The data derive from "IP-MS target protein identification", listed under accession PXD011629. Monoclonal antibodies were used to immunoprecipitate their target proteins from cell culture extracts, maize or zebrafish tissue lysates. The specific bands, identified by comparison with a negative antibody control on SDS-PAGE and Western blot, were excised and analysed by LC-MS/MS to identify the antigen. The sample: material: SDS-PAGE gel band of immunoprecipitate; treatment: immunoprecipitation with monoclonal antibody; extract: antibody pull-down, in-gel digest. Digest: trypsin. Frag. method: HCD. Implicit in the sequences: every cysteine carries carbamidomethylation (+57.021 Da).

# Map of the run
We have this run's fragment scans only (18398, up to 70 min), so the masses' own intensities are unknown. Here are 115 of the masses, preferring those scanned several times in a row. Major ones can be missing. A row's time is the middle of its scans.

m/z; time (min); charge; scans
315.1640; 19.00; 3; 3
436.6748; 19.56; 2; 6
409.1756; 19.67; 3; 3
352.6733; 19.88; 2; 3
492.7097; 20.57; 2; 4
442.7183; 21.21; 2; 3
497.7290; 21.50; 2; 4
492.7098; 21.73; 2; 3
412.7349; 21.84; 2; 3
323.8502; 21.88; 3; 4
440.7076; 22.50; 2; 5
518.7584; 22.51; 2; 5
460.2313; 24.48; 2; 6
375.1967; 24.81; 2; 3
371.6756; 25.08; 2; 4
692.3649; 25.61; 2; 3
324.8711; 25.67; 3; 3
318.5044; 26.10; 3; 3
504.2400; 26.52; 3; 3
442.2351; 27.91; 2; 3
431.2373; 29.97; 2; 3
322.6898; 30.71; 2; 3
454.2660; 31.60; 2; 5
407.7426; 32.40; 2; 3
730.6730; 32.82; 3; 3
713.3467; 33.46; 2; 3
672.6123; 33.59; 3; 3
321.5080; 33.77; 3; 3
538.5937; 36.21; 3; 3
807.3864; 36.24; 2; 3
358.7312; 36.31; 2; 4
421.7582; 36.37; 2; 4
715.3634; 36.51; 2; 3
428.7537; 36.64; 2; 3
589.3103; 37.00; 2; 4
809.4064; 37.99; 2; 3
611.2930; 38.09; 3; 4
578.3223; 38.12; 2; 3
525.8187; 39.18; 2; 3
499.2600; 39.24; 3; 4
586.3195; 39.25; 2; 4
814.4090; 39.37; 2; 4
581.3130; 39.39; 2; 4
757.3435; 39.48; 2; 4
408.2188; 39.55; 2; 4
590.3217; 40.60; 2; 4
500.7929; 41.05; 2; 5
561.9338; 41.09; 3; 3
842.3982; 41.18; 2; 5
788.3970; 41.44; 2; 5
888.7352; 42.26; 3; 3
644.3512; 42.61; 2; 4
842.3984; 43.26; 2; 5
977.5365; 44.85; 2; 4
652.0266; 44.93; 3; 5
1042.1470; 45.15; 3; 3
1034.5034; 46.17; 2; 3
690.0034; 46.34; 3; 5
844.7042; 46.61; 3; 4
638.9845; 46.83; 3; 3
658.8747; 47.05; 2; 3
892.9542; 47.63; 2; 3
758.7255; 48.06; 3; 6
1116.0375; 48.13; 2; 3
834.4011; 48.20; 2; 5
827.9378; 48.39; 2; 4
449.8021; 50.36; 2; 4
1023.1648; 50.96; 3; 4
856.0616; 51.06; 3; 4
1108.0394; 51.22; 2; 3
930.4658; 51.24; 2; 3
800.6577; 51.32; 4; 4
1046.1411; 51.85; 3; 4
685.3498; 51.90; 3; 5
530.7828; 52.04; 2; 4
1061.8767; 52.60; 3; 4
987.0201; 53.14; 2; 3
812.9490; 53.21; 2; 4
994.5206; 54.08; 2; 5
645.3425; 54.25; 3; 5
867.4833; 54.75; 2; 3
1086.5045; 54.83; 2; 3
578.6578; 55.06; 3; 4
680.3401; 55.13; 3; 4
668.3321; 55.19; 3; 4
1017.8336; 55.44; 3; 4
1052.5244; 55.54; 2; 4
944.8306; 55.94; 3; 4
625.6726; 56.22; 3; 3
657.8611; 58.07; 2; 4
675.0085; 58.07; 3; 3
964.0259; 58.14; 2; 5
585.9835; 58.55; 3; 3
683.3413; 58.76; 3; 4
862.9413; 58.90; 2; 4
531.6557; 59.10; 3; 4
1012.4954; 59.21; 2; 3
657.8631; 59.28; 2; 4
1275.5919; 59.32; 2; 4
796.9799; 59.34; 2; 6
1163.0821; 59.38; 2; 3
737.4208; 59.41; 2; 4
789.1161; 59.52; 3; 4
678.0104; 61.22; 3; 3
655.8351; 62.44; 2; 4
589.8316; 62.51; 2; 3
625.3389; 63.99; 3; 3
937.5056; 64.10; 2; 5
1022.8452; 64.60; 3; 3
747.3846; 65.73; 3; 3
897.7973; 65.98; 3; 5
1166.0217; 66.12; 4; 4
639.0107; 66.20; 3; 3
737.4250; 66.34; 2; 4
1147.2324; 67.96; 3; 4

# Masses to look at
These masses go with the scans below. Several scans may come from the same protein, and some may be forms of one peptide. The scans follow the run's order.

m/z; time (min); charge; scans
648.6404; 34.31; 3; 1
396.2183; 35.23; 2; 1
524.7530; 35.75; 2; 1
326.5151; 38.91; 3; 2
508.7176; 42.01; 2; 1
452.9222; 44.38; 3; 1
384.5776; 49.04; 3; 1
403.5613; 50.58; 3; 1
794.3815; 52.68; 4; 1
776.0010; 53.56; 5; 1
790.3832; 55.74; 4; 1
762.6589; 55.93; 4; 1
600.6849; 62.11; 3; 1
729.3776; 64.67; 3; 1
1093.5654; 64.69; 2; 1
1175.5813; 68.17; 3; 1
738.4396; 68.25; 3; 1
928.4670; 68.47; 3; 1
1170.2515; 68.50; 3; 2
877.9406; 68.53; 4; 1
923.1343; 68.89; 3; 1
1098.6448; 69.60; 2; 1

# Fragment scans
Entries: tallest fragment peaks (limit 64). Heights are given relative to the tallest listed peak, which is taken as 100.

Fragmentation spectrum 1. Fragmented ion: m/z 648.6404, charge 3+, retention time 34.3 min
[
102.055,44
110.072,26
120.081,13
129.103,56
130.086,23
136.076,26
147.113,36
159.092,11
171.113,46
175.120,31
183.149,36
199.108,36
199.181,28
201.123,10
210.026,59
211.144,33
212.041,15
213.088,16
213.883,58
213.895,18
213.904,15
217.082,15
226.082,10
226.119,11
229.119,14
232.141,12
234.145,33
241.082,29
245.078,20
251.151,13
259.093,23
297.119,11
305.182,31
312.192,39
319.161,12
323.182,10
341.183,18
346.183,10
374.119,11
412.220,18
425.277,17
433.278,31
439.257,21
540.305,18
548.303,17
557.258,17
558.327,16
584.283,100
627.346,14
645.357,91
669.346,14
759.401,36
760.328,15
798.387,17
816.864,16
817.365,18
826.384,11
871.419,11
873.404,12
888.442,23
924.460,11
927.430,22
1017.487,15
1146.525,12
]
Ion assignments:
147.11 → y1 +K
234.15 → y2 +S
305.18 → y3 +A
433.28 → y4 +K
548.30 → y5 +D
645.36 → y6 +P
323.18 → y6 2+
759.40 → y7 +N
888.44 → y8 +E
1017.49 → y9 +E
1146.53 → y10 +E
760.33 → y13 2+ +DEE
816.86 → y14 2+ +L
873.40 → y15 2+ +L
199.11 → b2 +TP
312.19 → b3 +L
425.28 → b4 +L
540.31 → b5 +D
669.35 → b6 +E
798.39 → b7 +E
927.43 → b8 +E
129.10 → y1-H2O
130.09 → y1-NH3
627.35 → y6-H2O
871.42 → y8-NH3
171.11 → a2
183.15 → int(PL-CO)
201.12 → int(LD-CO)
211.14 → int(PL)
213.09 → int(PD)
217.08 → int(DE-CO)
229.12 → int(LD)
241.08 → int(EE-H2O)
245.08 → int(DE)
259.09 → int(EE)
341.18 → int(PDK)
374.12 → int(DEE)
412.22 → int(PDKA)
439.26 → int(PLLD)
102.06 → imm. E
817.37 → y14 2+ iso1
Call: TPLLDEEEEENPDKASK
Confidence in the match: near certain
From: Plasma membrane calcium-transporting ATPase 4 (ATP2B4, P23634, Homo sapiens)

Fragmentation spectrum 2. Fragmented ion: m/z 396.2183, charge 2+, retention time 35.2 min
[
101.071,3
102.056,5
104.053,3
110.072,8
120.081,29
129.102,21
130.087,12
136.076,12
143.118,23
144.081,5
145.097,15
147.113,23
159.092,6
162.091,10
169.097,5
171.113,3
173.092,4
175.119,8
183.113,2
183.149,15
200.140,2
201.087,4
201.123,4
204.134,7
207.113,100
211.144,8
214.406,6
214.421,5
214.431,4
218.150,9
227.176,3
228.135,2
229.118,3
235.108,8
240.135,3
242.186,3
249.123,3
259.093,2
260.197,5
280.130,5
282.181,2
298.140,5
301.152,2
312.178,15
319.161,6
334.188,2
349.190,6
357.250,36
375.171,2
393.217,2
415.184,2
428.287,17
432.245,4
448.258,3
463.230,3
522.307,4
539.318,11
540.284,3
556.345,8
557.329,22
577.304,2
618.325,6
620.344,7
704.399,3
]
Ion assignments:
147.11 → y1 +K
260.20 → y2 +I
357.25 → y3 +P
428.29 → y4 +A
557.33 → y5 +E
704.40 → y6 +F
235.11 → b2 +SF
129.10 → y1-H2O
130.09 → y1-NH3
242.19 → y2-H2O
539.32 → y5-H2O
207.11 → a2
169.10 → int(AP)
173.09 → int(EA-CO)
183.15 → int(PI-CO)
201.09 → int(EA)
211.14 → int(PI)
280.13 → int(EAP-H2O)
282.18 → int(API)
298.14 → int(EAP)
102.06 → imm. E
120.08 → imm. F
Call: SFEAPIK
Confidence in the match: near certain
From: Signal peptide peptidase (HM13, Q8TCT9, Homo sapiens)

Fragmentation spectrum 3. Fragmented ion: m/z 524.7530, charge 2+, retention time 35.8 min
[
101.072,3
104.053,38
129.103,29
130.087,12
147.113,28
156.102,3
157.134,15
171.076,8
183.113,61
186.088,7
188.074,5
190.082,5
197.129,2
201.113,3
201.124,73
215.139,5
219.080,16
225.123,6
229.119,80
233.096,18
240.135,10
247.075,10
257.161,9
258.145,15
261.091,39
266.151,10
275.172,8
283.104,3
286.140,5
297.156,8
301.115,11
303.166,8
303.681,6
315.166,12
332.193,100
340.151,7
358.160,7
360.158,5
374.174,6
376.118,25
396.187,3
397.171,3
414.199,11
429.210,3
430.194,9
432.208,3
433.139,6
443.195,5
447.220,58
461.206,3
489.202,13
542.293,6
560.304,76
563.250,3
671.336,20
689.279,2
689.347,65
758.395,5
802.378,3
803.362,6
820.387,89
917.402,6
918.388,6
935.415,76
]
Ion assignments:
147.11 → y1 +K
275.17 → y2 +Q
332.19 → y3 +G
447.22 → y4 +D
560.30 → y5 +I
689.35 → y6 +E
820.39 → y7 +M
935.42 → y8 +D
229.12 → b2 +LD
360.16 → b3 +M
489.20 → b4 +E
129.10 → y1-H2O
130.09 → y1-NH3
257.16 → y2-H2O
258.15 → y2-NH3
315.17 → y3-NH3
429.21 → y4-H2O
430.19 → y4-NH3
542.29 → y5-H2O
671.34 → y6-H2O
802.38 → y7-H2O
803.36 → y7-NH3
917.40 → y8-H2O
918.39 → y8-NH3
201.12 → a2
461.21 → a4
186.09 → int(GQ)
219.08 → int(DM-CO)
233.10 → int(ME-CO)
247.08 → int(DM)
261.09 → int(ME)
286.14 → int(IDG)
301.12 → int(DGQ)
340.15 → int(EID-H2O)
358.16 → int(EID)
374.17 → int(MEI)
376.12 → int(DME)
414.20 → int(IDGQ)
101.07 → imm. Q
104.05 → imm. M
Call: LDMEIDGQK
Confidence in the match: near certain
From: SWI/SNF-related matrix-associated actin-dependent regulator of chromatin subfamily B member 1 (SMARCB1, Q12824, Homo sapiens) (or a close relative)

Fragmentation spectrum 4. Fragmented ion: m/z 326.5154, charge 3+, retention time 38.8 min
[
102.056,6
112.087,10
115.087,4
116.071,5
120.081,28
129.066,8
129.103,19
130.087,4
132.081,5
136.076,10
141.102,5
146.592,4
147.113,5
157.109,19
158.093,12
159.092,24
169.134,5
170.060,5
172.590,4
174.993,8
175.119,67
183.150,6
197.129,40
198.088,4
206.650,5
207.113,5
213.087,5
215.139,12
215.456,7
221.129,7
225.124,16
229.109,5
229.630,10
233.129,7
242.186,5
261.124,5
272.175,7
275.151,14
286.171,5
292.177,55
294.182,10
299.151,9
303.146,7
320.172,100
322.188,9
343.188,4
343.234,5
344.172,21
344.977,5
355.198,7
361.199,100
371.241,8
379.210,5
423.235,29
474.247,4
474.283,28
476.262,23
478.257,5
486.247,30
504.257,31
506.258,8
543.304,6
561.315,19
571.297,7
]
Ion assignments:
175.12 → y1 +R
361.20 → y2 +W
474.28 → y3 +L
561.32 → y4 +S
320.17 → b2 +RY
504.26 → b4 +PS
157.11 → y1-H2O
158.09 → y1-NH3
343.19 → y2-H2O
344.17 → y2-NH3
172.59 → y2-NH3 2+
543.30 → y4-H2O
303.15 → b2-NH3
486.25 → b4-H2O
292.18 → a2
476.26 → a4
233.13 → int(YP-CO)
261.12 → int(YP)
112.09 → imm. R-NH3
136.08 → imm. Y
159.09 → imm. W
Call: RYPSLWR
Confidence in the match: near certain
From: SWI/SNF-related matrix-associated actin-dependent regulator of chromatin subfamily B member 1 (SMARCB1, Q12824, Homo sapiens)

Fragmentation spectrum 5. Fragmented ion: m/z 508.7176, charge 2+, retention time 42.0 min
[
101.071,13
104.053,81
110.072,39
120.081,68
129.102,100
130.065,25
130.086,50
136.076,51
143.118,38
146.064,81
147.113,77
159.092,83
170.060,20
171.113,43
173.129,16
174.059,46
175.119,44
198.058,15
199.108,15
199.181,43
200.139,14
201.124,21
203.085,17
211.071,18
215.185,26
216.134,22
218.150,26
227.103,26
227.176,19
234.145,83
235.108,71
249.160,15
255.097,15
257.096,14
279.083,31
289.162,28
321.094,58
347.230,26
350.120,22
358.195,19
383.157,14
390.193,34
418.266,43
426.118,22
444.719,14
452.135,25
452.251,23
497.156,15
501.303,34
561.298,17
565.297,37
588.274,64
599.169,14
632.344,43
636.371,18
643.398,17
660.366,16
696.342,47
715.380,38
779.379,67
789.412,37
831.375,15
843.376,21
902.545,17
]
Ion assignments:
147.11 → y1 +K
234.15 → y2 +S
347.23 → y3 +L
418.27 → y4 +A
565.30 → y5 +M[+15.9949]
696.34 → y6 +M
843.38 → y7 +M[+15.9949]
174.06 → b1 +[+42.0106]-M
321.09 → b2 +M[+15.9949]
452.14 → b3 +M
599.17 → b4 +M[+15.9949]
129.10 → y1-H2O
130.09 → y1-NH3
216.13 → y2-H2O
201.12 → y4-NH3 2+
501.30 → y5-CH4SO
632.34 → y6-CH4SO
779.38 → y7-CH4SO
257.10 → b2-CH4SO
146.06 → a1
350.12 → int(MM[+15.9949]A)
426.12 → int(M[+15.9949]MM[+15.9949])
497.16 → int(M[+15.9949]MM[+15.9949]A)
104.05 → imm. M
Call: [+42.0106]-MM[+15.9949]MM[+15.9949]ALSK
Confidence in the match: very likely
From: SWI/SNF-related matrix-associated actin-dependent regulator of chromatin subfamily B member 1 (SMARCB1, Q12824, Homo sapiens)

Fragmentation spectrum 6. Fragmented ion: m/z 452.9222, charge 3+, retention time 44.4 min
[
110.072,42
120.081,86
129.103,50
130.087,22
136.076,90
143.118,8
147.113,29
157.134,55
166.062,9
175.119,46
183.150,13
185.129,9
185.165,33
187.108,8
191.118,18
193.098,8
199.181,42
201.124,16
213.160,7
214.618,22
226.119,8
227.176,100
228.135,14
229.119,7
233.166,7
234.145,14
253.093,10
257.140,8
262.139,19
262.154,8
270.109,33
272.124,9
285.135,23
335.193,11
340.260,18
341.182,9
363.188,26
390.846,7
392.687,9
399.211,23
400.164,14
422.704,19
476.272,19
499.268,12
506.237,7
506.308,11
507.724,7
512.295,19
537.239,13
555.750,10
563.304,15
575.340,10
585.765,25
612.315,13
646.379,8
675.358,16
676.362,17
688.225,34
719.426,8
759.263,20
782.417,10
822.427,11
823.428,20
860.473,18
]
Ion assignments:
147.11 → y1 +K
262.14 → y2 +D
363.19 → y3 +T
476.27 → y4 +L
575.34 → y5 +V
646.38 → y6 +A
860.47 → y8 +DV
499.27 → y9 2+ +H
213.16 → b2 +VI
612.32 → b5 +FHD
782.42 → b7 +VA
129.10 → y1-H2O
130.09 → y1-NH3
185.17 → a2
400.16 → int(FHD)
110.07 → imm. H
120.08 → imm. F
Call: VIFHDVAVLTDK
Confidence in the match: near certain
From: Xyloside xylosyltransferase 1 (XXYLT1, Q8NBI6, Homo sapiens)

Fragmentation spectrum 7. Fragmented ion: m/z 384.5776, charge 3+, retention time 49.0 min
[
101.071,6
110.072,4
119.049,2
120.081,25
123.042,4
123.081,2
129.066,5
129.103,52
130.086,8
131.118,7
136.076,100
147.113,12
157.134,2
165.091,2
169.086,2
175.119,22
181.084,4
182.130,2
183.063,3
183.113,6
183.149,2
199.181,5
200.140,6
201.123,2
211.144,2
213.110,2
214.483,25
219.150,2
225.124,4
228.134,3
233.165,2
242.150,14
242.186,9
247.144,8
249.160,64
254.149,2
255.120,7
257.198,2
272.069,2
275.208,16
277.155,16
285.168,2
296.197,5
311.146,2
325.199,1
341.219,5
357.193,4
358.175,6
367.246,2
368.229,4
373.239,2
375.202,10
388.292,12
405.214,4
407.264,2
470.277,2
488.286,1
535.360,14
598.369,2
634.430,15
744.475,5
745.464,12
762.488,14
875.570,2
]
Ion assignments:
147.11 → y1 +K
275.21 → y2 +K
388.29 → y3 +L
535.36 → y4 +F
634.43 → y5 +V
762.49 → y6 +Q
875.57 → y7 +I
277.16 → b2 +LY
129.10 → y1-H2O
130.09 → y1-NH3
257.20 → y2-H2O
745.46 → y6-NH3
249.16 → a2
200.14 → int(QV-CO)
219.15 → int(VF-CO)
228.13 → int(QV)
242.15 → int(IQ)
242.19 → int(LK)
247.14 → int(VF)
341.22 → int(IQV)
375.20 → int(QVF)
405.21 → int(YIQ)
488.29 → int(IQVF)
101.07 → imm. Q
120.08 → imm. F
136.08 → imm. Y
Call: LYIQVFLKK
Confidence in the match: near certain
From: ER membrane protein complex subunit 1 (EMC1, Q8N766, Homo sapiens)

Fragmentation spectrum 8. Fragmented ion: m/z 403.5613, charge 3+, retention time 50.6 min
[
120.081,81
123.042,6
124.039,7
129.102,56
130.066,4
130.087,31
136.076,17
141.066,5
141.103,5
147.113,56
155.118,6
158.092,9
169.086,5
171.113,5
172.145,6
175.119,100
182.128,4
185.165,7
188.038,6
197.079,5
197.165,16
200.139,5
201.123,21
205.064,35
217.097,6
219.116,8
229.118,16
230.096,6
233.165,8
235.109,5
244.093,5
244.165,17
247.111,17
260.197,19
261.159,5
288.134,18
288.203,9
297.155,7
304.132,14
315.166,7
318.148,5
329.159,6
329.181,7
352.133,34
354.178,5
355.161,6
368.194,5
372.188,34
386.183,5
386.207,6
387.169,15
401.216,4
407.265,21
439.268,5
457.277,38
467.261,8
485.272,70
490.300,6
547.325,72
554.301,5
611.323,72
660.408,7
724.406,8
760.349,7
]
Ion assignments:
147.11 → y1 +K
260.20 → y2 +L
407.27 → y3 +F
554.30 → y4 +M[+15.9949]
611.32 → y5 +G
724.41 → y6 +L
200.14 → b2 +KA
315.17 → b3 +D
372.19 → b4 +G
485.27 → b5 +L
129.10 → y1-H2O
130.09 → y1-NH3
490.30 → y4-CH4SO
547.33 → y5-CH4SO
660.41 → y6-CH4SO
182.13 → b2-H2O
297.16 → b3-H2O
354.18 → b4-H2O
355.16 → b4-NH3
467.26 → b5-H2O
172.15 → a2
457.28 → a5
244.09 → int(ADG)
318.15 → int(LGM[+15.9949])
352.13 → int(GM[+15.9949]F)
120.08 → imm. F
Call: KADGLLGM[+15.9949]FLK
Confidence in the match: near certain
From: ER membrane protein complex subunit 1 (EMC1, Q8N766, Homo sapiens)

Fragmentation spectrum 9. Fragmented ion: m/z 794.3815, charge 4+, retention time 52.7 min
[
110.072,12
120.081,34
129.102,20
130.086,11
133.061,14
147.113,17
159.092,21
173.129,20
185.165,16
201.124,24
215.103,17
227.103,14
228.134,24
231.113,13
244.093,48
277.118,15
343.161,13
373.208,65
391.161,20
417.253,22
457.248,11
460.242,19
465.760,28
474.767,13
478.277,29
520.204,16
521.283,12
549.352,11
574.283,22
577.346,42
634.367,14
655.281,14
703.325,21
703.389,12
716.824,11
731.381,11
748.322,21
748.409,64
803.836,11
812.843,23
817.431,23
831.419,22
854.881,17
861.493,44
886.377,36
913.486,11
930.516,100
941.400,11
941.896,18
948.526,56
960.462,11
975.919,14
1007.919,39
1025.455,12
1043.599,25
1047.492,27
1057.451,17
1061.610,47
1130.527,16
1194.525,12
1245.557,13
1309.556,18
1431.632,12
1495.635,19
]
Ion assignments:
147.11 → y1 +K
373.21 → y3 +PE
460.24 → y4 +S
574.28 → y5 +N
703.33 → y6 +E
831.42 → y7 +K
960.46 → y8 +E
1047.49 → y9 +S
1194.53 → y10 +M[+15.9949]
1309.56 → y11 +D
655.28 → y11 2+
1495.64 → y12 +W
748.32 → y12 2+
812.84 → y13 2+ +E
886.38 → y14 2+ +F
1007.92 → y16 2+ +DQ
1057.45 → y17 2+ +V
228.13 → b2 +LN
478.28 → b4 +IH
577.35 → b5 +V
634.37 → b6 +G
748.41 → b7 +N
861.49 → b8 +I
948.53 → b9 +S
474.77 → b9 2+
1061.61 → b10 +L
129.10 → y1-H2O
130.09 → y1-NH3
343.16 → y6-H2O 2+
1130.53 → y10-CH4SO
1245.56 → y11-CH4SO
1431.63 → y12-CH4SO
803.84 → y13-H2O 2+
941.40 → y15-H2O 2+
941.90 → y15-NH3 2+
975.92 → y16-CH4SO 2+
1025.46 → y17-CH4SO 2+
731.38 → b7-NH3
930.52 → b9-H2O
465.76 → b9-H2O 2+
1043.60 → b10-H2O
549.35 → a5
173.13 → int(IS-CO)
201.12 → int(IS)
215.10 → int(VD)
227.10 → int(PE)
244.09 → int(DQ)
277.12 → int(FE)
391.16 → int(DQF)
520.20 → int(DQFE)
110.07 → imm. H
120.08 → imm. F
159.09 → imm. W
Call: LNIHVGNISLVDQFEWDM[+15.9949]SEKENSPEK
Confidence in the match: near certain
From: SWI/SNF-related matrix-associated actin-dependent regulator of chromatin subfamily B member 1 (SMARCB1, Q12824, Homo sapiens) (or a close relative)

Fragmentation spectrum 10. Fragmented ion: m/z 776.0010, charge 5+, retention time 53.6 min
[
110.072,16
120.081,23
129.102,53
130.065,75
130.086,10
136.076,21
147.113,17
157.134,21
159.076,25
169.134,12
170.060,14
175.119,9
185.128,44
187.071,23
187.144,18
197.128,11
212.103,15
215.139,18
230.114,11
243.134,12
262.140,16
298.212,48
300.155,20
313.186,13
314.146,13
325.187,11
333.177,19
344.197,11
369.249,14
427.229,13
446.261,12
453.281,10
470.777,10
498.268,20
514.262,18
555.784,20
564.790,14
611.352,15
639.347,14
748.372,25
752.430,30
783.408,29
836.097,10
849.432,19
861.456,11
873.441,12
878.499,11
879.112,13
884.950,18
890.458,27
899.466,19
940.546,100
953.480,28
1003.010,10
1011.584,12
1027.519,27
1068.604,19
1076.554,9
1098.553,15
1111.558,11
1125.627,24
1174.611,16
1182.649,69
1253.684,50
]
Ion assignments:
147.11 → y1 +K
262.14 → y2 +D
333.18 → y3 +A
446.26 → y4 +L
890.46 → y9
1098.55 → y11 +AH
849.43 → y17 2+
884.95 → y18 2+ +A
953.48 → y19 2+ +H
1003.01 → y20 2+ +V
1076.55 → y21 2+ +F
1174.61 → y23 2+ +PV
783.41 → y23 3+
836.10 → y25 3+ +GT
879.11 → y26 3+ +E
187.07 → b2 +DA
300.16 → b3 +I
639.35 → b6 +KPN
752.43 → b7 +L
899.47 → b8 +M[+15.9949]
1027.52 → b9 +Q
514.26 → b9 2+
564.79 → b10 2+ +T
129.10 → y1-H2O
130.09 → y1-NH3
555.78 → b10-H2O 2+
159.08 → a2
611.35 → a6
325.19 → int(PNL)
344.20 → int(PVF)
453.28 → int(IKPN)
110.07 → imm. H
120.08 → imm. F
Call: DAIKPNLM[+15.9949]QTLEGTPVFVHAGPFANIAHGNSSVLADK
Confidence in the match: near certain
From: Monofunctional C1-tetrahydrofolate synthase, mitochondrial (MTHFD1L, Q6UB35, Homo sapiens)

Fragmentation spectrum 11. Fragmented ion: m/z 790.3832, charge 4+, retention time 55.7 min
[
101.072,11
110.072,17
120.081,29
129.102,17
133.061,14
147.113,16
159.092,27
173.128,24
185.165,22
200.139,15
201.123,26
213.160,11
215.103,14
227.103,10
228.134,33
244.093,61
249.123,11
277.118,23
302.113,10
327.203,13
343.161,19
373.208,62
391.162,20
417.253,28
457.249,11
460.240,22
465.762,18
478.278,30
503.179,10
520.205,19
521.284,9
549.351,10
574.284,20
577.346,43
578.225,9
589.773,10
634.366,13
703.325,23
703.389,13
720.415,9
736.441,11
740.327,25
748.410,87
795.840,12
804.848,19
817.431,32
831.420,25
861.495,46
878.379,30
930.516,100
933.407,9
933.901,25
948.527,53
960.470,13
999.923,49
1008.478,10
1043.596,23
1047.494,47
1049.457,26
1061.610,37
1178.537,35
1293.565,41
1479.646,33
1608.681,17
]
Compared with scan 9, this peptide measures about 15.99 Da lighter. Shared peaks include that scan's y1, y3, y4, y5, y6, y7, y8 and y9. Shifted by that mass, divided by the ion's charge: scan 9's y10 to 1178.54, y11 to 1293.57, y12 to 1479.65, y12 2+ to 740.33, y13 2+ to 804.85.
Ion assignments:
147.11 → y1 +K
373.21 → y3 +PE
460.24 → y4 +S
574.28 → y5 +N
703.33 → y6 +E
831.42 → y7 +K
960.47 → y8 +E
1047.49 → y9 +S
1178.54 → y10 +M
589.77 → y10 2+
1293.57 → y11 +D
1479.65 → y12 +W
740.33 → y12 2+
1608.68 → y13 +E
804.85 → y13 2+
878.38 → y14 2+ +F
999.92 → y16 2+ +DQ
1049.46 → y17 2+ +V
228.13 → b2 +LN
478.28 → b4 +IH
577.35 → b5 +V
634.37 → b6 +G
748.41 → b7 +N
861.50 → b8 +I
948.53 → b9 +S
1061.61 → b10 +L
129.10 → y1-H2O
343.16 → y6-H2O 2+
795.84 → y13-H2O 2+
933.41 → y15-H2O 2+
933.90 → y15-NH3 2+
930.52 → b9-H2O
465.76 → b9-H2O 2+
1043.60 → b10-H2O
200.14 → a2
549.35 → a5
720.42 → a7
173.13 → int(IS-CO)
185.17 → int(LV-CO)
201.12 → int(IS)
213.16 → int(LV)
215.10 → int(VD)
227.10 → int(PE)
244.09 → int(DQ)
249.12 → int(FE-CO)
277.12 → int(FE)
302.11 → int(WD)
391.16 → int(DQF)
520.21 → int(DQFE)
578.23 → int(FEWD)
101.07 → imm. Q
110.07 → imm. H
120.08 → imm. F
159.09 → imm. W
Call: LNIHVGNISLVDQFEWDMSEKENSPEK
Confidence in the match: near certain
From: SWI/SNF-related matrix-associated actin-dependent regulator of chromatin subfamily B member 1 (SMARCB1, Q12824, Homo sapiens) (or a close relative)

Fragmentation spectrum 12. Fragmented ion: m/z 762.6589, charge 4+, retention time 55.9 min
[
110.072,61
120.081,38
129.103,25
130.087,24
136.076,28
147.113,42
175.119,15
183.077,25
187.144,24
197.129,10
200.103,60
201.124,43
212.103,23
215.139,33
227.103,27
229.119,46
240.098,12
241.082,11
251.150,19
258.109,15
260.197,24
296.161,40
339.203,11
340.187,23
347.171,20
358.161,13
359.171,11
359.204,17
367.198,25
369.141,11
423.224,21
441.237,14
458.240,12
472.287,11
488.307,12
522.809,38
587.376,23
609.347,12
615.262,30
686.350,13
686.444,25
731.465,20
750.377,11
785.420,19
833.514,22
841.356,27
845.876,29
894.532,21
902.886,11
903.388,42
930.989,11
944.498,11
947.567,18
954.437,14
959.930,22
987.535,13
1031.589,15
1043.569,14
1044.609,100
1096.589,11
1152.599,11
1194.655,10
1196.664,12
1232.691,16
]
Ion assignments:
147.11 → y1 +K
260.20 → y2 +L
187.14 → y3 2+ +L
731.47 → y7
894.53 → y8 +Y
1031.59 → y9 +H
1194.66 → y10 +Y
200.10 → b2 +AQ
347.17 → b3 +F
944.50 → b8
750.38 → b13 2+
129.10 → y1-H2O
130.09 → y1-NH3
1043.57 → y18-H2O 2+
183.08 → b2-NH3
110.07 → imm. H
120.08 → imm. F
136.08 → imm. Y
Call: AQFFLHLSPSHYALLQYHYGTLSLLK
Confidence in the match: very likely
From: ER membrane protein complex subunit 1 (EMC1, Q8N766, Homo sapiens)
Another precursor seems to contribute: VEEQEPELTSTPNFVVEVIK [z=3] - b2 229.12, b3 358.16, y4 488.31, y5 587.38, b5 615.26, y6 686.44, y7 833.51, b7 841.36, b8 954.44, y9 1044.61, y11 1232.69

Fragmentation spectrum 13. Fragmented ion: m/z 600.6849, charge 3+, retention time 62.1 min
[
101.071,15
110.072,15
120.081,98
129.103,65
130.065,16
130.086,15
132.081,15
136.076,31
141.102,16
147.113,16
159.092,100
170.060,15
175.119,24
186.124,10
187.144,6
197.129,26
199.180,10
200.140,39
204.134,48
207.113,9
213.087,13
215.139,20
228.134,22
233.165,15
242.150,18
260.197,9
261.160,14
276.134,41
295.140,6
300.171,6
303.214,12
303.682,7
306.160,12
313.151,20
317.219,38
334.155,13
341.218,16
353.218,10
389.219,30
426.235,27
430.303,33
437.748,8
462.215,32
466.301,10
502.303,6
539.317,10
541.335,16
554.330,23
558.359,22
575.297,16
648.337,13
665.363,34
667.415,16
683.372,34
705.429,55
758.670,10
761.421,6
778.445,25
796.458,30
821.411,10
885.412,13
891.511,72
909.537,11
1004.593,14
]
Ion assignments:
147.11 → y1 +K
204.13 → y2 +G
317.22 → y3 +L
430.30 → y4 +L
558.36 → y5 +Q
705.43 → y6 +F
353.22 → y6 2+
891.51 → y7 +W
1004.59 → y8 +L
683.37 → b6
796.46 → b7 +L
909.54 → b8 +L
129.10 → y1-H2O
130.09 → y1-NH3
186.12 → y2-H2O
541.34 → y5-NH3
437.75 → y7-NH3 2+
665.36 → b6-H2O
778.45 → b7-H2O
215.14 → a2
242.15 → int(QL)
276.13 → int(FQ)
295.14 → int(PSQ-H2O)
300.17 → int(LW)
306.16 → int(WF-CO)
313.15 → int(PSQ)
334.16 → int(WF)
389.22 → int(FQL)
426.24 → int(PSQL)
462.22 → int(WFQ)
502.30 → int(FQLL)
539.32 → int(PSQLL)
575.30 → int(LWFQ)
101.07 → imm. Q
120.08 → imm. F
159.09 → imm. W
Call: ELKPSQLLWFQLLGK
Confidence in the match: near certain
From: Protein C3orf33 (C3orf33, Q6P1S2, Homo sapiens)

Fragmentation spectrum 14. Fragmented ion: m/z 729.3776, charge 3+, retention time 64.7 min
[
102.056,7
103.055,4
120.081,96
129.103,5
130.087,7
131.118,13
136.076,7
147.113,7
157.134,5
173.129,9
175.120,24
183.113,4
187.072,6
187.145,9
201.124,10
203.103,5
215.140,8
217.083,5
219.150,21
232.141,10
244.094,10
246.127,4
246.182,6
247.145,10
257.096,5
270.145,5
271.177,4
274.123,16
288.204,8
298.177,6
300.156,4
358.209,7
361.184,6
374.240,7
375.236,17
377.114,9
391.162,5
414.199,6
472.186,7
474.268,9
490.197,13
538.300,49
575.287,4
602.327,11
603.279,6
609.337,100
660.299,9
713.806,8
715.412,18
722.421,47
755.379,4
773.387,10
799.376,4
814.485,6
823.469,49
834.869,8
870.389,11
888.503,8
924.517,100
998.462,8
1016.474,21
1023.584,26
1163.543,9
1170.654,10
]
Ion assignments:
175.12 → y1 +R
288.20 → y2 +I
375.24 → y3 +S
538.30 → y4 +Y
609.34 → y5 +A
722.42 → y6 +I
823.47 → y7 +T
924.52 → y8 +T
1023.58 → y9 +V
1170.65 → y10 +F
274.12 → b2 +LC
490.20 → b4 +SE
603.28 → b5 +L
660.30 → b6 +G
773.39 → b7 +L
1016.47 → b10 +GGE
1163.54 → b11 +F
271.18 → y2-NH3
358.21 → y3-NH3
472.19 → b4-H2O
755.38 → b7-H2O
998.46 → b10-H2O
246.13 → a2
575.29 → a5
173.13 → int(VT-CO)
183.11 → int(VT-H2O)
187.07 → int(GE)
187.15 → int(TI-CO)
201.12 → int(VT)
203.10 → int(TT)
215.14 → int(TI)
217.08 → int(SE)
219.15 → int(FV-CO)
244.09 → int(GGE)
247.15 → int(FV)
300.16 → int(ELG)
377.11 → int(CSE)
391.16 → int(GGEF)
102.06 → imm. E
120.08 → imm. F
136.08 → imm. Y
Call: LCSELGLGGEFVTTIAYSIR
Confidence in the match: near certain
From: SWI/SNF-related matrix-associated actin-dependent regulator of chromatin subfamily B member 1 (SMARCB1, Q12824, Homo sapiens) (or a close relative)

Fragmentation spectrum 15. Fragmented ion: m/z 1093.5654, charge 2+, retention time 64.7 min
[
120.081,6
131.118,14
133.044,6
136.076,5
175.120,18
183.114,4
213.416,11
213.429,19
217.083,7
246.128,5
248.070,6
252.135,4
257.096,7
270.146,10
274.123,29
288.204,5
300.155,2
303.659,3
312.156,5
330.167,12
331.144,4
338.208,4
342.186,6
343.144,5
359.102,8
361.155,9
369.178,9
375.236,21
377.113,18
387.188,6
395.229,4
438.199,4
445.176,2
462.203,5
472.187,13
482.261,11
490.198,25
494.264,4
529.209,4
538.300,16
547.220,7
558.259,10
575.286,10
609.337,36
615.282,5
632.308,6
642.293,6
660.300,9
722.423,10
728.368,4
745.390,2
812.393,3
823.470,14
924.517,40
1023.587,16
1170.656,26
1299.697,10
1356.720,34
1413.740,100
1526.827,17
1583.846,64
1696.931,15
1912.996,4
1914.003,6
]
Same neutral mass as scan 14, in a different charge state and at about the same time. Shared peaks include that scan's y3, y4, y5, y6, y7, y8, y9 and y10.
Ion assignments:
175.12 → y1 +R
288.20 → y2 +I
375.24 → y3 +S
538.30 → y4 +Y
609.34 → y5 +A
722.42 → y6 +I
823.47 → y7 +T
924.52 → y8 +T
1023.59 → y9 +V
1170.66 → y10 +F
1299.70 → y11 +E
1356.72 → y12 +G
1413.74 → y13 +G
1526.83 → y14 +L
1583.85 → y15 +G
1696.93 → y16 +L
1913.00 → y18 +SE
274.12 → b2 +LC
361.16 → b3 +S
490.20 → b4 +E
660.30 → b6 +LG
343.14 → b3-H2O
472.19 → b4-H2O
642.29 → b6-H2O
812.39 → b8-H2O
246.13 → a2
462.20 → a4
632.31 → a6
217.08 → int(SE)
248.07 → int(CS)
300.16 → int(ELG)
312.16 → int(SEL-H2O)
330.17 → int(SEL)
359.10 → int(CSE-H2O)
377.11 → int(CSE)
387.19 → int(SELG)
120.08 → imm. F
133.04 → imm. C(cam)
136.08 → imm. Y
1914.00 → y18 iso1
Call: LCSELGLGGEFVTTIAYSIR
Confidence in the match: near certain
From: SWI/SNF-related matrix-associated actin-dependent regulator of chromatin subfamily B member 1 (SMARCB1, Q12824, Homo sapiens) (or a close relative)

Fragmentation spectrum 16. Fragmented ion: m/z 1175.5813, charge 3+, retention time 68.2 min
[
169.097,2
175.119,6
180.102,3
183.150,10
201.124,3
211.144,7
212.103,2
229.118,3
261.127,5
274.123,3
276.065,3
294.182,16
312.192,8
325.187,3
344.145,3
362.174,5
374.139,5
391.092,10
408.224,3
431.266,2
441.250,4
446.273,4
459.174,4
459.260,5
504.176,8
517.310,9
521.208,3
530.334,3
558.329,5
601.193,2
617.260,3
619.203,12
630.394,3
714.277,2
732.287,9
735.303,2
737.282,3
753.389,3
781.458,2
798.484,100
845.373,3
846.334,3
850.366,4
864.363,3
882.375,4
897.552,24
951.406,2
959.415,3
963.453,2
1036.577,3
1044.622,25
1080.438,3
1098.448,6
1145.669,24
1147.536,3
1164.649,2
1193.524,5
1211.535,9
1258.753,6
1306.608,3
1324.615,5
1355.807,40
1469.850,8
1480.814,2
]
Ion assignments:
175.12 → y1 +R
446.27 → y4 +SAI
517.31 → y5 +A
630.39 → y6 +I
798.48 → y8 +PA
897.55 → y9 +V
1044.62 → y10 +F
1145.67 → y11 +T
1258.75 → y12 +L
1355.81 → y13 +P
1469.85 → y14 +N
261.13 → b2 +LM[+15.9949]
362.17 → b3 +T
735.30 → b6 +PEM[+15.9949]
882.38 → b7 +F
1098.45 → b9 +SE
1211.54 → b10 +I
1324.62 → b11 +L
781.46 → y8-NH3
864.36 → b7-H2O
1080.44 → b9-H2O
1147.54 → b10-CH4SO
1193.52 → b10-H2O
1306.61 → b11-H2O
169.10 → int(PA)
183.15 → int(PL-CO)
201.12 → int(DL-CO)
211.14 → int(PL)
212.10 → int(NP)
229.12 → int(DL)
274.12 → int(LC)
276.07 → int(CD)
294.18 → int(PLT-H2O)
312.19 → int(PLT)
325.19 → int(LNP)
344.15 → int(DDL)
374.14 → int(PEM[+15.9949])
391.09 → int(CDD)
459.17 → int(DDLD)
459.26 → int(PLTF)
504.18 → int(LCDD)
521.21 → int(PEM[+15.9949]F)
558.33 → int(PLTFV)
737.28 → int(PEM[+15.9949]FSE)
Call: LM[+15.9949]TPEM[+15.9949]FSEILCDDLDLNPLTFVPAIASAIR
Confidence in the match: near certain
From: SWI/SNF-related matrix-associated actin-dependent regulator of chromatin subfamily B member 1 (SMARCB1, Q12824, Homo sapiens)

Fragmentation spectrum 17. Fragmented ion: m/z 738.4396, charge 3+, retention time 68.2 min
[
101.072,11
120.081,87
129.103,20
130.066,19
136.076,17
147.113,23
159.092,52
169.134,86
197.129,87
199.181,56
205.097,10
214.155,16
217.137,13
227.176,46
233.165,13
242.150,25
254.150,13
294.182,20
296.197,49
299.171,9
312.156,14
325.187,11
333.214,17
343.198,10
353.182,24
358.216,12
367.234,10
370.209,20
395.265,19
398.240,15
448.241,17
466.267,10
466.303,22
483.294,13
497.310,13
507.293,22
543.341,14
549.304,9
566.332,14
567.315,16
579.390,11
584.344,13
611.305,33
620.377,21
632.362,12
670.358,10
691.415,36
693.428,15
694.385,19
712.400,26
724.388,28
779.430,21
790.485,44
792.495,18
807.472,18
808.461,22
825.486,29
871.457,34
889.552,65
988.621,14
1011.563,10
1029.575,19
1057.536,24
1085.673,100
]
Ion assignments:
147.11 → y1 +K
294.18 → y2 +F
197.13 → y3 2+ +V
507.29 → y4 +N
254.15 → y4 2+
620.38 → y5 +L
691.42 → y6 +A
790.49 → y7 +V
889.55 → y8 +V
988.62 → y9 +V
1085.67 → y10 +P
543.34 → y10 2+
242.15 → b2 +QI
370.21 → b3 +Q
483.29 → b4 +I
584.34 → b5 +T
712.40 → b6 +Q
825.49 → b7 +L
1029.58 → b9 +FG
129.10 → y1-H2O
353.18 → b3-NH3
466.27 → b4-NH3
566.33 → b5-H2O
567.32 → b5-NH3
694.39 → b6-H2O
807.47 → b7-H2O
808.46 → b7-NH3
1011.56 → b9-H2O
101.07 → a1
214.16 → a2
205.10 → int(FG)
296.20 → int(VPV)
299.17 → int(ALN)
325.19 → int(QIT-H2O)
343.20 → int(QIT)
395.27 → int(VPVV)
398.24 → int(VALN)
466.30 → int(PVVVA)
579.39 → int(PVVVAL)
120.08 → imm. F
Call: QIQITQLFGVPVVVALNVFK
Confidence in the match: near certain
From: Monofunctional C1-tetrahydrofolate synthase, mitochondrial (MTHFD1L, Q6UB35, Homo sapiens)
Another precursor seems to contribute: IIMIGTLTALQWFIYDSVK [z=3] - b2 227.18, y3 333.21, b3 358.22, y4 448.24, y5 611.31, y6 724.39, y7 871.46, y8 1057.54

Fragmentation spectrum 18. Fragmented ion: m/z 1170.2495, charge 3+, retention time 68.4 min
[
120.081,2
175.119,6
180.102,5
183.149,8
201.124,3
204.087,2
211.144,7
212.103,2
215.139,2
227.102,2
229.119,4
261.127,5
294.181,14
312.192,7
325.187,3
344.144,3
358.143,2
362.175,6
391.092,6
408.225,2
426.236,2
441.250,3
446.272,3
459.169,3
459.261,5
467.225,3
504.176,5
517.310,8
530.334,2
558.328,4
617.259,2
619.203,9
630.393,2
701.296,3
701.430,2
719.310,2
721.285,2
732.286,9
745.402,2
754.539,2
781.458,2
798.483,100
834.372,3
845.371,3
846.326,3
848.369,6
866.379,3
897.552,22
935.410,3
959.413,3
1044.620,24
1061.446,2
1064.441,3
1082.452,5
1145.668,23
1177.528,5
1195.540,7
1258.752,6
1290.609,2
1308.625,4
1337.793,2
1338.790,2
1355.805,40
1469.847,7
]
Against scan 16, this peptide measures about 16.00 Da lighter. Recurring here: scan 16's y6, y8, y9, y10, y11, y12, y13 and y14. Shifted by that mass: that scan's b6 to 719.31, b7 to 866.38, b9 to 1082.45, b10 to 1195.54, b11 to 1308.63.
Ion assignments:
175.12 → y1 +R
446.27 → y4 +SAI
517.31 → y5 +A
630.39 → y6 +I
701.43 → y7 +A
798.48 → y8 +P
897.55 → y9 +V
1044.62 → y10 +F
1145.67 → y11 +T
1258.75 → y12 +L
1355.81 → y13 +P
1469.85 → y14 +N
261.13 → b2 +LM[+15.9949]
362.18 → b3 +T
719.31 → b6 +PEM
866.38 → b7 +F
1082.45 → b9 +SE
1195.54 → b10 +I
1308.63 → b11 +L
781.46 → y8-NH3
1337.79 → y13-H2O
1338.79 → y13-NH3
701.30 → b6-H2O
848.37 → b7-H2O
1064.44 → b9-H2O
1177.53 → b10-H2O
1290.61 → b11-H2O
183.15 → int(PL-CO)
201.12 → int(DL-CO)
211.14 → int(PL)
212.10 → int(NP)
215.14 → int(LT)
227.10 → int(PE)
229.12 → int(DL)
294.18 → int(PLT-H2O)
312.19 → int(PLT)
325.19 → int(LNP)
344.14 → int(DDL)
358.14 → int(PEM)
391.09 → int(CDD)
426.24 → int(NPLT)
459.17 → int(DDLD)
459.26 → int(PLTF)
504.18 → int(LCDD)
558.33 → int(PLTFV)
721.29 → int(PEMFSE)
120.08 → imm. F
Call: LM[+15.9949]TPEMFSEILCDDLDLNPLTFVPAIASAIR
Confidence in the match: near certain
From: SWI/SNF-related matrix-associated actin-dependent regulator of chromatin subfamily B member 1 (SMARCB1, Q12824, Homo sapiens)

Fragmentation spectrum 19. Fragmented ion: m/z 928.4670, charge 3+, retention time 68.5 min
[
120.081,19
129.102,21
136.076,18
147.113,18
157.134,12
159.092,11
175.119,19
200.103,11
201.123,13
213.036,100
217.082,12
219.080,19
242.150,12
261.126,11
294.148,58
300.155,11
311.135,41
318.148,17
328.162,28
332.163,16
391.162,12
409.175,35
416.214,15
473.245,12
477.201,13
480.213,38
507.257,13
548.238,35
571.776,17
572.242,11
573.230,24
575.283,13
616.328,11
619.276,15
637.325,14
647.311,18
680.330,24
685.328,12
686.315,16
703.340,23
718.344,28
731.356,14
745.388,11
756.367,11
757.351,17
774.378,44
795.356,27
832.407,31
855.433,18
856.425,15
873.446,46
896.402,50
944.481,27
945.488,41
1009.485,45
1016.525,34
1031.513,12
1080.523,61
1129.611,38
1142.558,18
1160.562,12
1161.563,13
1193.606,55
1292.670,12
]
Ion assignments:
147.11 → y1 +K
294.15 → y2 +M[+15.9949]
409.18 → y3 +D
480.21 → y4 +A
680.33 → y6 +SL
795.36 → y7 +D
896.40 → y8 +T
1009.49 → y9 +L
1080.52 → y10 +A
1193.61 → y11 +L
1292.67 → y12 +V
200.10 → b2 +QA
328.16 → b3 +Q
703.34 → b6 +FDI
774.38 → b7 +A
873.45 → b8 +V
944.48 → b9 +A
1031.51 → b10 +S
1160.56 → b11 +E
129.10 → y1-H2O
391.16 → y3-H2O
416.21 → y4-CH4SO
575.28 → y5-H2O
616.33 → y6-CH4SO
731.36 → y7-CH4SO
832.41 → y8-CH4SO
945.49 → y9-CH4SO
1016.53 → y10-CH4SO
1129.61 → y11-CH4SO
311.14 → b3-NH3
572.24 → b5-H2O
573.23 → b5-NH3
685.33 → b6-H2O
686.32 → b6-NH3
756.37 → b7-H2O
757.35 → b7-NH3
855.43 → b8-H2O
856.43 → b8-NH3
1142.56 → b11-H2O
201.12 → int(SL)
217.08 → int(SE)
219.08 → int(M[+15.9949]A)
242.15 → int(AVA)
261.13 → int(IM[+15.9949])
300.16 → int(DIA)
318.15 → int(M[+15.9949]AV)
332.16 → int(IM[+15.9949]A)
477.20 → int(SEIM[+15.9949])
120.08 → imm. F
1161.56 → b11 iso1
Call: QAQFDIAVASEIM[+15.9949]AVLALTDSLADM[+15.9949]K
Confidence in the match: near certain
From: Monofunctional C1-tetrahydrofolate synthase, mitochondrial (MTHFD1L, Q6UB35, Homo sapiens)

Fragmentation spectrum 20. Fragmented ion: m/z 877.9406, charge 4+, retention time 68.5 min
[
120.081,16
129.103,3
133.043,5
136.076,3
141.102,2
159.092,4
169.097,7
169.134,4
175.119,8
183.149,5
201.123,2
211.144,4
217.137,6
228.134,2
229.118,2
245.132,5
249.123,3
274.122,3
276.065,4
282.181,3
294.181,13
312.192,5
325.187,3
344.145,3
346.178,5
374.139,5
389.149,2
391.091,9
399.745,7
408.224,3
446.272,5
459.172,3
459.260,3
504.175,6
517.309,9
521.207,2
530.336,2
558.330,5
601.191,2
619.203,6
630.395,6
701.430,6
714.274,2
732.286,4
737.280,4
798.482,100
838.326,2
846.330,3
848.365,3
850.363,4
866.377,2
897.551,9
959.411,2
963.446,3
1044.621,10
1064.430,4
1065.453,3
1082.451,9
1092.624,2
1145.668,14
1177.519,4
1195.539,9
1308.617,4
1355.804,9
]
Same neutral mass as scan 18, at another charge and at about the same time. A modification may sit on another residue here, which would move the fragments between the two sites. Shared peaks include scan 18's y5, y6, y7, y8, y9, y10, y11 and y13.
Ion assignments:
175.12 → y1 +R
446.27 → y4 +SAI
517.31 → y5 +A
630.40 → y6 +I
701.43 → y7 +A
798.48 → y8 +P
399.75 → y8 2+
897.55 → y9 +V
1044.62 → y10 +F
1145.67 → y11 +T
1355.80 → y13 +PL
245.13 → b2 +LM
346.18 → b3 +T
866.38 → b7
1082.45 → b9 +SE
1195.54 → b10 +I
1308.62 → b11 +L
848.37 → b7-H2O
1177.52 → b10-H2O
217.14 → a2
141.10 → int(PA-CO)
169.10 → int(PA)
183.15 → int(PL-CO)
201.12 → int(DL-CO)
211.14 → int(PL)
228.13 → int(LN)
229.12 → int(DL)
249.12 → int(TF)
274.12 → int(LC)
276.07 → int(CD)
282.18 → int(PAI)
294.18 → int(PLT-H2O)
312.19 → int(PLT)
325.19 → int(LNP)
344.15 → int(DDL)
374.14 → int(PEM[+15.9949])
389.15 → int(LCD)
391.09 → int(CDD)
459.17 → int(DDLD)
459.26 → int(PLTF)
504.18 → int(LCDD)
521.21 → int(PEM[+15.9949]F)
558.33 → int(PLTFV)
737.28 → int(PEM[+15.9949]FSE)
120.08 → imm. F
133.04 → imm. C(cam)
Call: LMTPEM[+15.9949]FSEILCDDLDLNPLTFVPAIASAIR
Confidence in the match: near certain
From: SWI/SNF-related matrix-associated actin-dependent regulator of chromatin subfamily B member 1 (SMARCB1, Q12824, Homo sapiens)

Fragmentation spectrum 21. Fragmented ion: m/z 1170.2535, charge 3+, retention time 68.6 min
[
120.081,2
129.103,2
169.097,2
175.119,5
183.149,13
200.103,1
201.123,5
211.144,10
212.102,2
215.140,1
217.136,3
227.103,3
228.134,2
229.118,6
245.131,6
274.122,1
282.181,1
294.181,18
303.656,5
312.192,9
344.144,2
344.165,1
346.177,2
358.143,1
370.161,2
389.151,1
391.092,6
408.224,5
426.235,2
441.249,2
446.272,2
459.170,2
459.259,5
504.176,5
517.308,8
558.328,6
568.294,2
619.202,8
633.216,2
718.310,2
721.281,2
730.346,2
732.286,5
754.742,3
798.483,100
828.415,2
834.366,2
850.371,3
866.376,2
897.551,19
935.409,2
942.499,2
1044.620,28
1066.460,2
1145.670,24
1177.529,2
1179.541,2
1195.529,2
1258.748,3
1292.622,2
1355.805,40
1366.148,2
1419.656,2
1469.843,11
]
The same neutral mass as scan 20, in a different charge state and at about the same time. Shared peaks include scan 20's y1, y4, y5, y8, y9, y10, y11 and y13.
Ion assignments:
175.12 → y1 +R
446.27 → y4 +SAI
517.31 → y5 +A
798.48 → y8 +PAI
897.55 → y9 +V
1044.62 → y10 +F
1145.67 → y11 +T
1258.75 → y12 +L
1355.81 → y13 +P
1469.84 → y14 +N
245.13 → b2 +LM
346.18 → b3 +T
866.38 → b7
1195.53 → b10 +SEI
1177.53 → b10-H2O
217.14 → a2
169.10 → int(PA)
183.15 → int(PL-CO)
201.12 → int(DL-CO)
211.14 → int(PL)
212.10 → int(NP)
215.14 → int(LT)
227.10 → int(PE)
228.13 → int(LN)
229.12 → int(DL)
274.12 → int(LC)
282.18 → int(PAI)
294.18 → int(PLT-H2O)
312.19 → int(PLT)
344.14 → int(DDL)
389.15 → int(LCD)
391.09 → int(CDD)
426.24 → int(NPLT)
459.17 → int(DDLD)
459.26 → int(PLTF)
504.18 → int(LCDD)
558.33 → int(PLTFV)
120.08 → imm. F
Call: LMTPEM[+15.9949]FSEILCDDLDLNPLTFVPAIASAIR
Confidence in the match: very likely
From: SWI/SNF-related matrix-associated actin-dependent regulator of chromatin subfamily B member 1 (SMARCB1, Q12824, Homo sapiens)

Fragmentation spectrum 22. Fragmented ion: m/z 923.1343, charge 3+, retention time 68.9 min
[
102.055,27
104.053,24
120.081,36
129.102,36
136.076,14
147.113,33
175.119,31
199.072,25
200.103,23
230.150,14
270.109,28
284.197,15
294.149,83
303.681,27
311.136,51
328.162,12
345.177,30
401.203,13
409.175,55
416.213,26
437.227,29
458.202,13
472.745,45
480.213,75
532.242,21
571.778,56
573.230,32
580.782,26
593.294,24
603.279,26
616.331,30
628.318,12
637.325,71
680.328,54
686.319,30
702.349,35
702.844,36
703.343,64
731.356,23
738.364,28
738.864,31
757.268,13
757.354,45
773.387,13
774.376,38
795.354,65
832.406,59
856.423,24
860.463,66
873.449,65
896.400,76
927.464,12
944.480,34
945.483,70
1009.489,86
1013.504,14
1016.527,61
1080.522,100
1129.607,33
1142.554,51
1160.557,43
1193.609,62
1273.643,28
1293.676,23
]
Compared with scan 19, this peptide measures about 16.00 Da lighter. Recurring here: that scan's y3, y4, y6, y7, y8, y9, y10 and y11.
Ion assignments:
147.11 → y1 +K
294.15 → y2 +M[+15.9949]
409.18 → y3 +D
480.21 → y4 +A
593.29 → y5 +L
680.33 → y6 +S
795.35 → y7 +D
896.40 → y8 +T
1009.49 → y9 +L
1080.52 → y10 +A
1193.61 → y11 +L
200.10 → b2 +QA
328.16 → b3 +Q
703.34 → b6 +FDI
774.38 → b7 +A
873.45 → b8 +V
944.48 → b9 +A
1160.56 → b11 +SE
1273.64 → b12 +I
129.10 → y1-H2O
230.15 → y2-CH4SO
345.18 → y3-CH4SO
416.21 → y4-CH4SO
616.33 → y6-CH4SO
731.36 → y7-CH4SO
832.41 → y8-CH4SO
945.48 → y9-CH4SO
1016.53 → y10-CH4SO
1129.61 → y11-CH4SO
311.14 → b3-NH3
458.20 → b4-NH3
573.23 → b5-NH3
686.32 → b6-NH3
757.35 → b7-NH3
856.42 → b8-NH3
927.46 → b9-NH3
1013.50 → b10-H2O
1142.55 → b11-H2O
284.20 → int(IAV)
401.20 → int(ASEI)
102.06 → imm. E
104.05 → imm. M
120.08 → imm. F
Call: QAQFDIAVASEIMAVLALTDSLADM[+15.9949]K
Confidence in the match: near certain
From: Monofunctional C1-tetrahydrofolate synthase, mitochondrial (MTHFD1L, Q6UB35, Homo sapiens)

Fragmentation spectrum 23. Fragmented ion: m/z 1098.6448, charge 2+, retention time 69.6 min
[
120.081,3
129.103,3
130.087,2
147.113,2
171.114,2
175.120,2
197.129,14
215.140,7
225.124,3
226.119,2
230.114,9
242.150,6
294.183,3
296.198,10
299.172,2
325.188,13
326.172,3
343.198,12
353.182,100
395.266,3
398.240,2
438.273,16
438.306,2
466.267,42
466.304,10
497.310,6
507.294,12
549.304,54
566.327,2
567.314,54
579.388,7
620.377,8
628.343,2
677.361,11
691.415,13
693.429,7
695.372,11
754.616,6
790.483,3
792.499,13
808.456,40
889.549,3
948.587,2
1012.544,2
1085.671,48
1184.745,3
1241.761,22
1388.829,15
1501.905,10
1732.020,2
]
Relative to scan 17, this peptide measures about 17.02 Da lighter. Shared peaks include that scan's y1, y2, y4, y5, y6, y7, y8 and y10. Shifted by that mass: that scan's b2 to 225.12, b3 to 353.18, b4 to 466.27, b5 to 567.31, b6 to 695.37.
Ion assignments:
147.11 → y1 +K
294.18 → y2 +F
507.29 → y4 +NV
620.38 → y5 +L
691.42 → y6 +A
790.48 → y7 +V
889.55 → y8 +V
1085.67 → y10 +PV
1184.75 → y11 +V
1241.76 → y12 +G
1388.83 → y13 +F
1501.91 → y14 +L
225.12 → b2 +[-17.0265]-QI
353.18 → b3 +Q
466.27 → b4 +I
567.31 → b5 +T
695.37 → b6 +Q
808.46 → b7 +L
1012.54 → b9 +FG
129.10 → y1-H2O
130.09 → y1-NH3
549.30 → b5-H2O
677.36 → b6-H2O
197.13 → a2
325.19 → a3
438.27 → a4
171.11 → int(VA)
215.14 → int(IT)
230.11 → int(TQ)
242.15 → int(IQ)
296.20 → int(VPV)
299.17 → int(ALN)
343.20 → int(QIT)
395.27 → int(VPVV)
398.24 → int(VALN)
466.30 → int(PVVVA)
579.39 → int(PVVVAL)
120.08 → imm. F
Call: [-17.0265]-QIQITQLFGVPVVVALNVFK
Confidence in the match: near certain
From: Monofunctional C1-tetrahydrofolate synthase, mitochondrial (MTHFD1L, Q6UB35, Homo sapiens)

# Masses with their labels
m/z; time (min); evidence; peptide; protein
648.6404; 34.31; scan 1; TPLLDEEEEENPDKASK; ATP2B4
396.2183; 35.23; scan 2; SFEAPIK; HM13
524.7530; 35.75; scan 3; LDMEIDGQK; SMARCB1 (or a close relative)
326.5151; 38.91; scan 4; RYPSLWR; SMARCB1
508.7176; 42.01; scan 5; [+42.0106]-MM[+15.9949]MM[+15.9949]ALSK; SMARCB1
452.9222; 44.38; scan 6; VIFHDVAVLTDK; XXYLT1
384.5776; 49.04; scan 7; LYIQVFLKK; EMC1
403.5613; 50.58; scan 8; KADGLLGM[+15.9949]FLK; EMC1
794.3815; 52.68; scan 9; LNIHVGNISLVDQFEWDM[+15.9949]SEKENSPEK; SMARCB1 (or a close relative)
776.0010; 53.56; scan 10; DAIKPNLM[+15.9949]QTLEGTPVFVHAGPFANIAHGNSSVLADK; MTHFD1L
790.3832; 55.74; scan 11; LNIHVGNISLVDQFEWDMSEKENSPEK; SMARCB1 (or a close relative)
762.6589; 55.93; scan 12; AQFFLHLSPSHYALLQYHYGTLSLLK; EMC1
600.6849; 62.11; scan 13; ELKPSQLLWFQLLGK; C3orf33
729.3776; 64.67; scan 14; LCSELGLGGEFVTTIAYSIR; SMARCB1 (or a close relative)
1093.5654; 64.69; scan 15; LCSELGLGGEFVTTIAYSIR; SMARCB1 (or a close relative)
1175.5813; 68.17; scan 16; LM[+15.9949]TPEM[+15.9949]FSEILCDDLDLNPLTFVPAIASAIR; SMARCB1
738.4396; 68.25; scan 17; QIQITQLFGVPVVVALNVFK; MTHFD1L
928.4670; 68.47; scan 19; QAQFDIAVASEIM[+15.9949]AVLALTDSLADM[+15.9949]K; MTHFD1L
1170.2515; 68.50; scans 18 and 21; LM[+15.9949]TPEMFSEILCDDLDLNPLTFVPAIASAIR; SMARCB1
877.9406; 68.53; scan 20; LMTPEM[+15.9949]FSEILCDDLDLNPLTFVPAIASAIR; SMARCB1
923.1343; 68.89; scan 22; QAQFDIAVASEIMAVLALTDSLADM[+15.9949]K; MTHFD1L
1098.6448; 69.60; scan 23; [-17.0265]-QIQITQLFGVPVVVALNVFK; MTHFD1L

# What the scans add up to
- Scans 3, 4, 5, 9, 11, 14, 15, 16, 18, 20 and 21: 6 peptides of SWI/SNF-related matrix-associated actin-dependent regulator of chromatin subfamily B member 1 (SMARCB1, Q12824, Homo sapiens). These scans cover residues 1-8, 46-52, 191-199, 212-242, 266-292 and 297-316 of its 385 residues. 3 of the peptides could also come from a close relative.
- Scans 7, 8 and 12: 3 peptides of ER membrane protein complex subunit 1 (EMC1, Q8N766, Homo sapiens). These scans cover residues 289-314, 405-413 and 476-486 of its 993 residues.
- Scans 10, 17, 19, 22 and 23: 3 peptides of Monofunctional C1-tetrahydrofolate synthase, mitochondrial (MTHFD1L, Q6UB35, Homo sapiens). These scans cover residues 601-626, 660-696 and 784-803 of its 978 residues.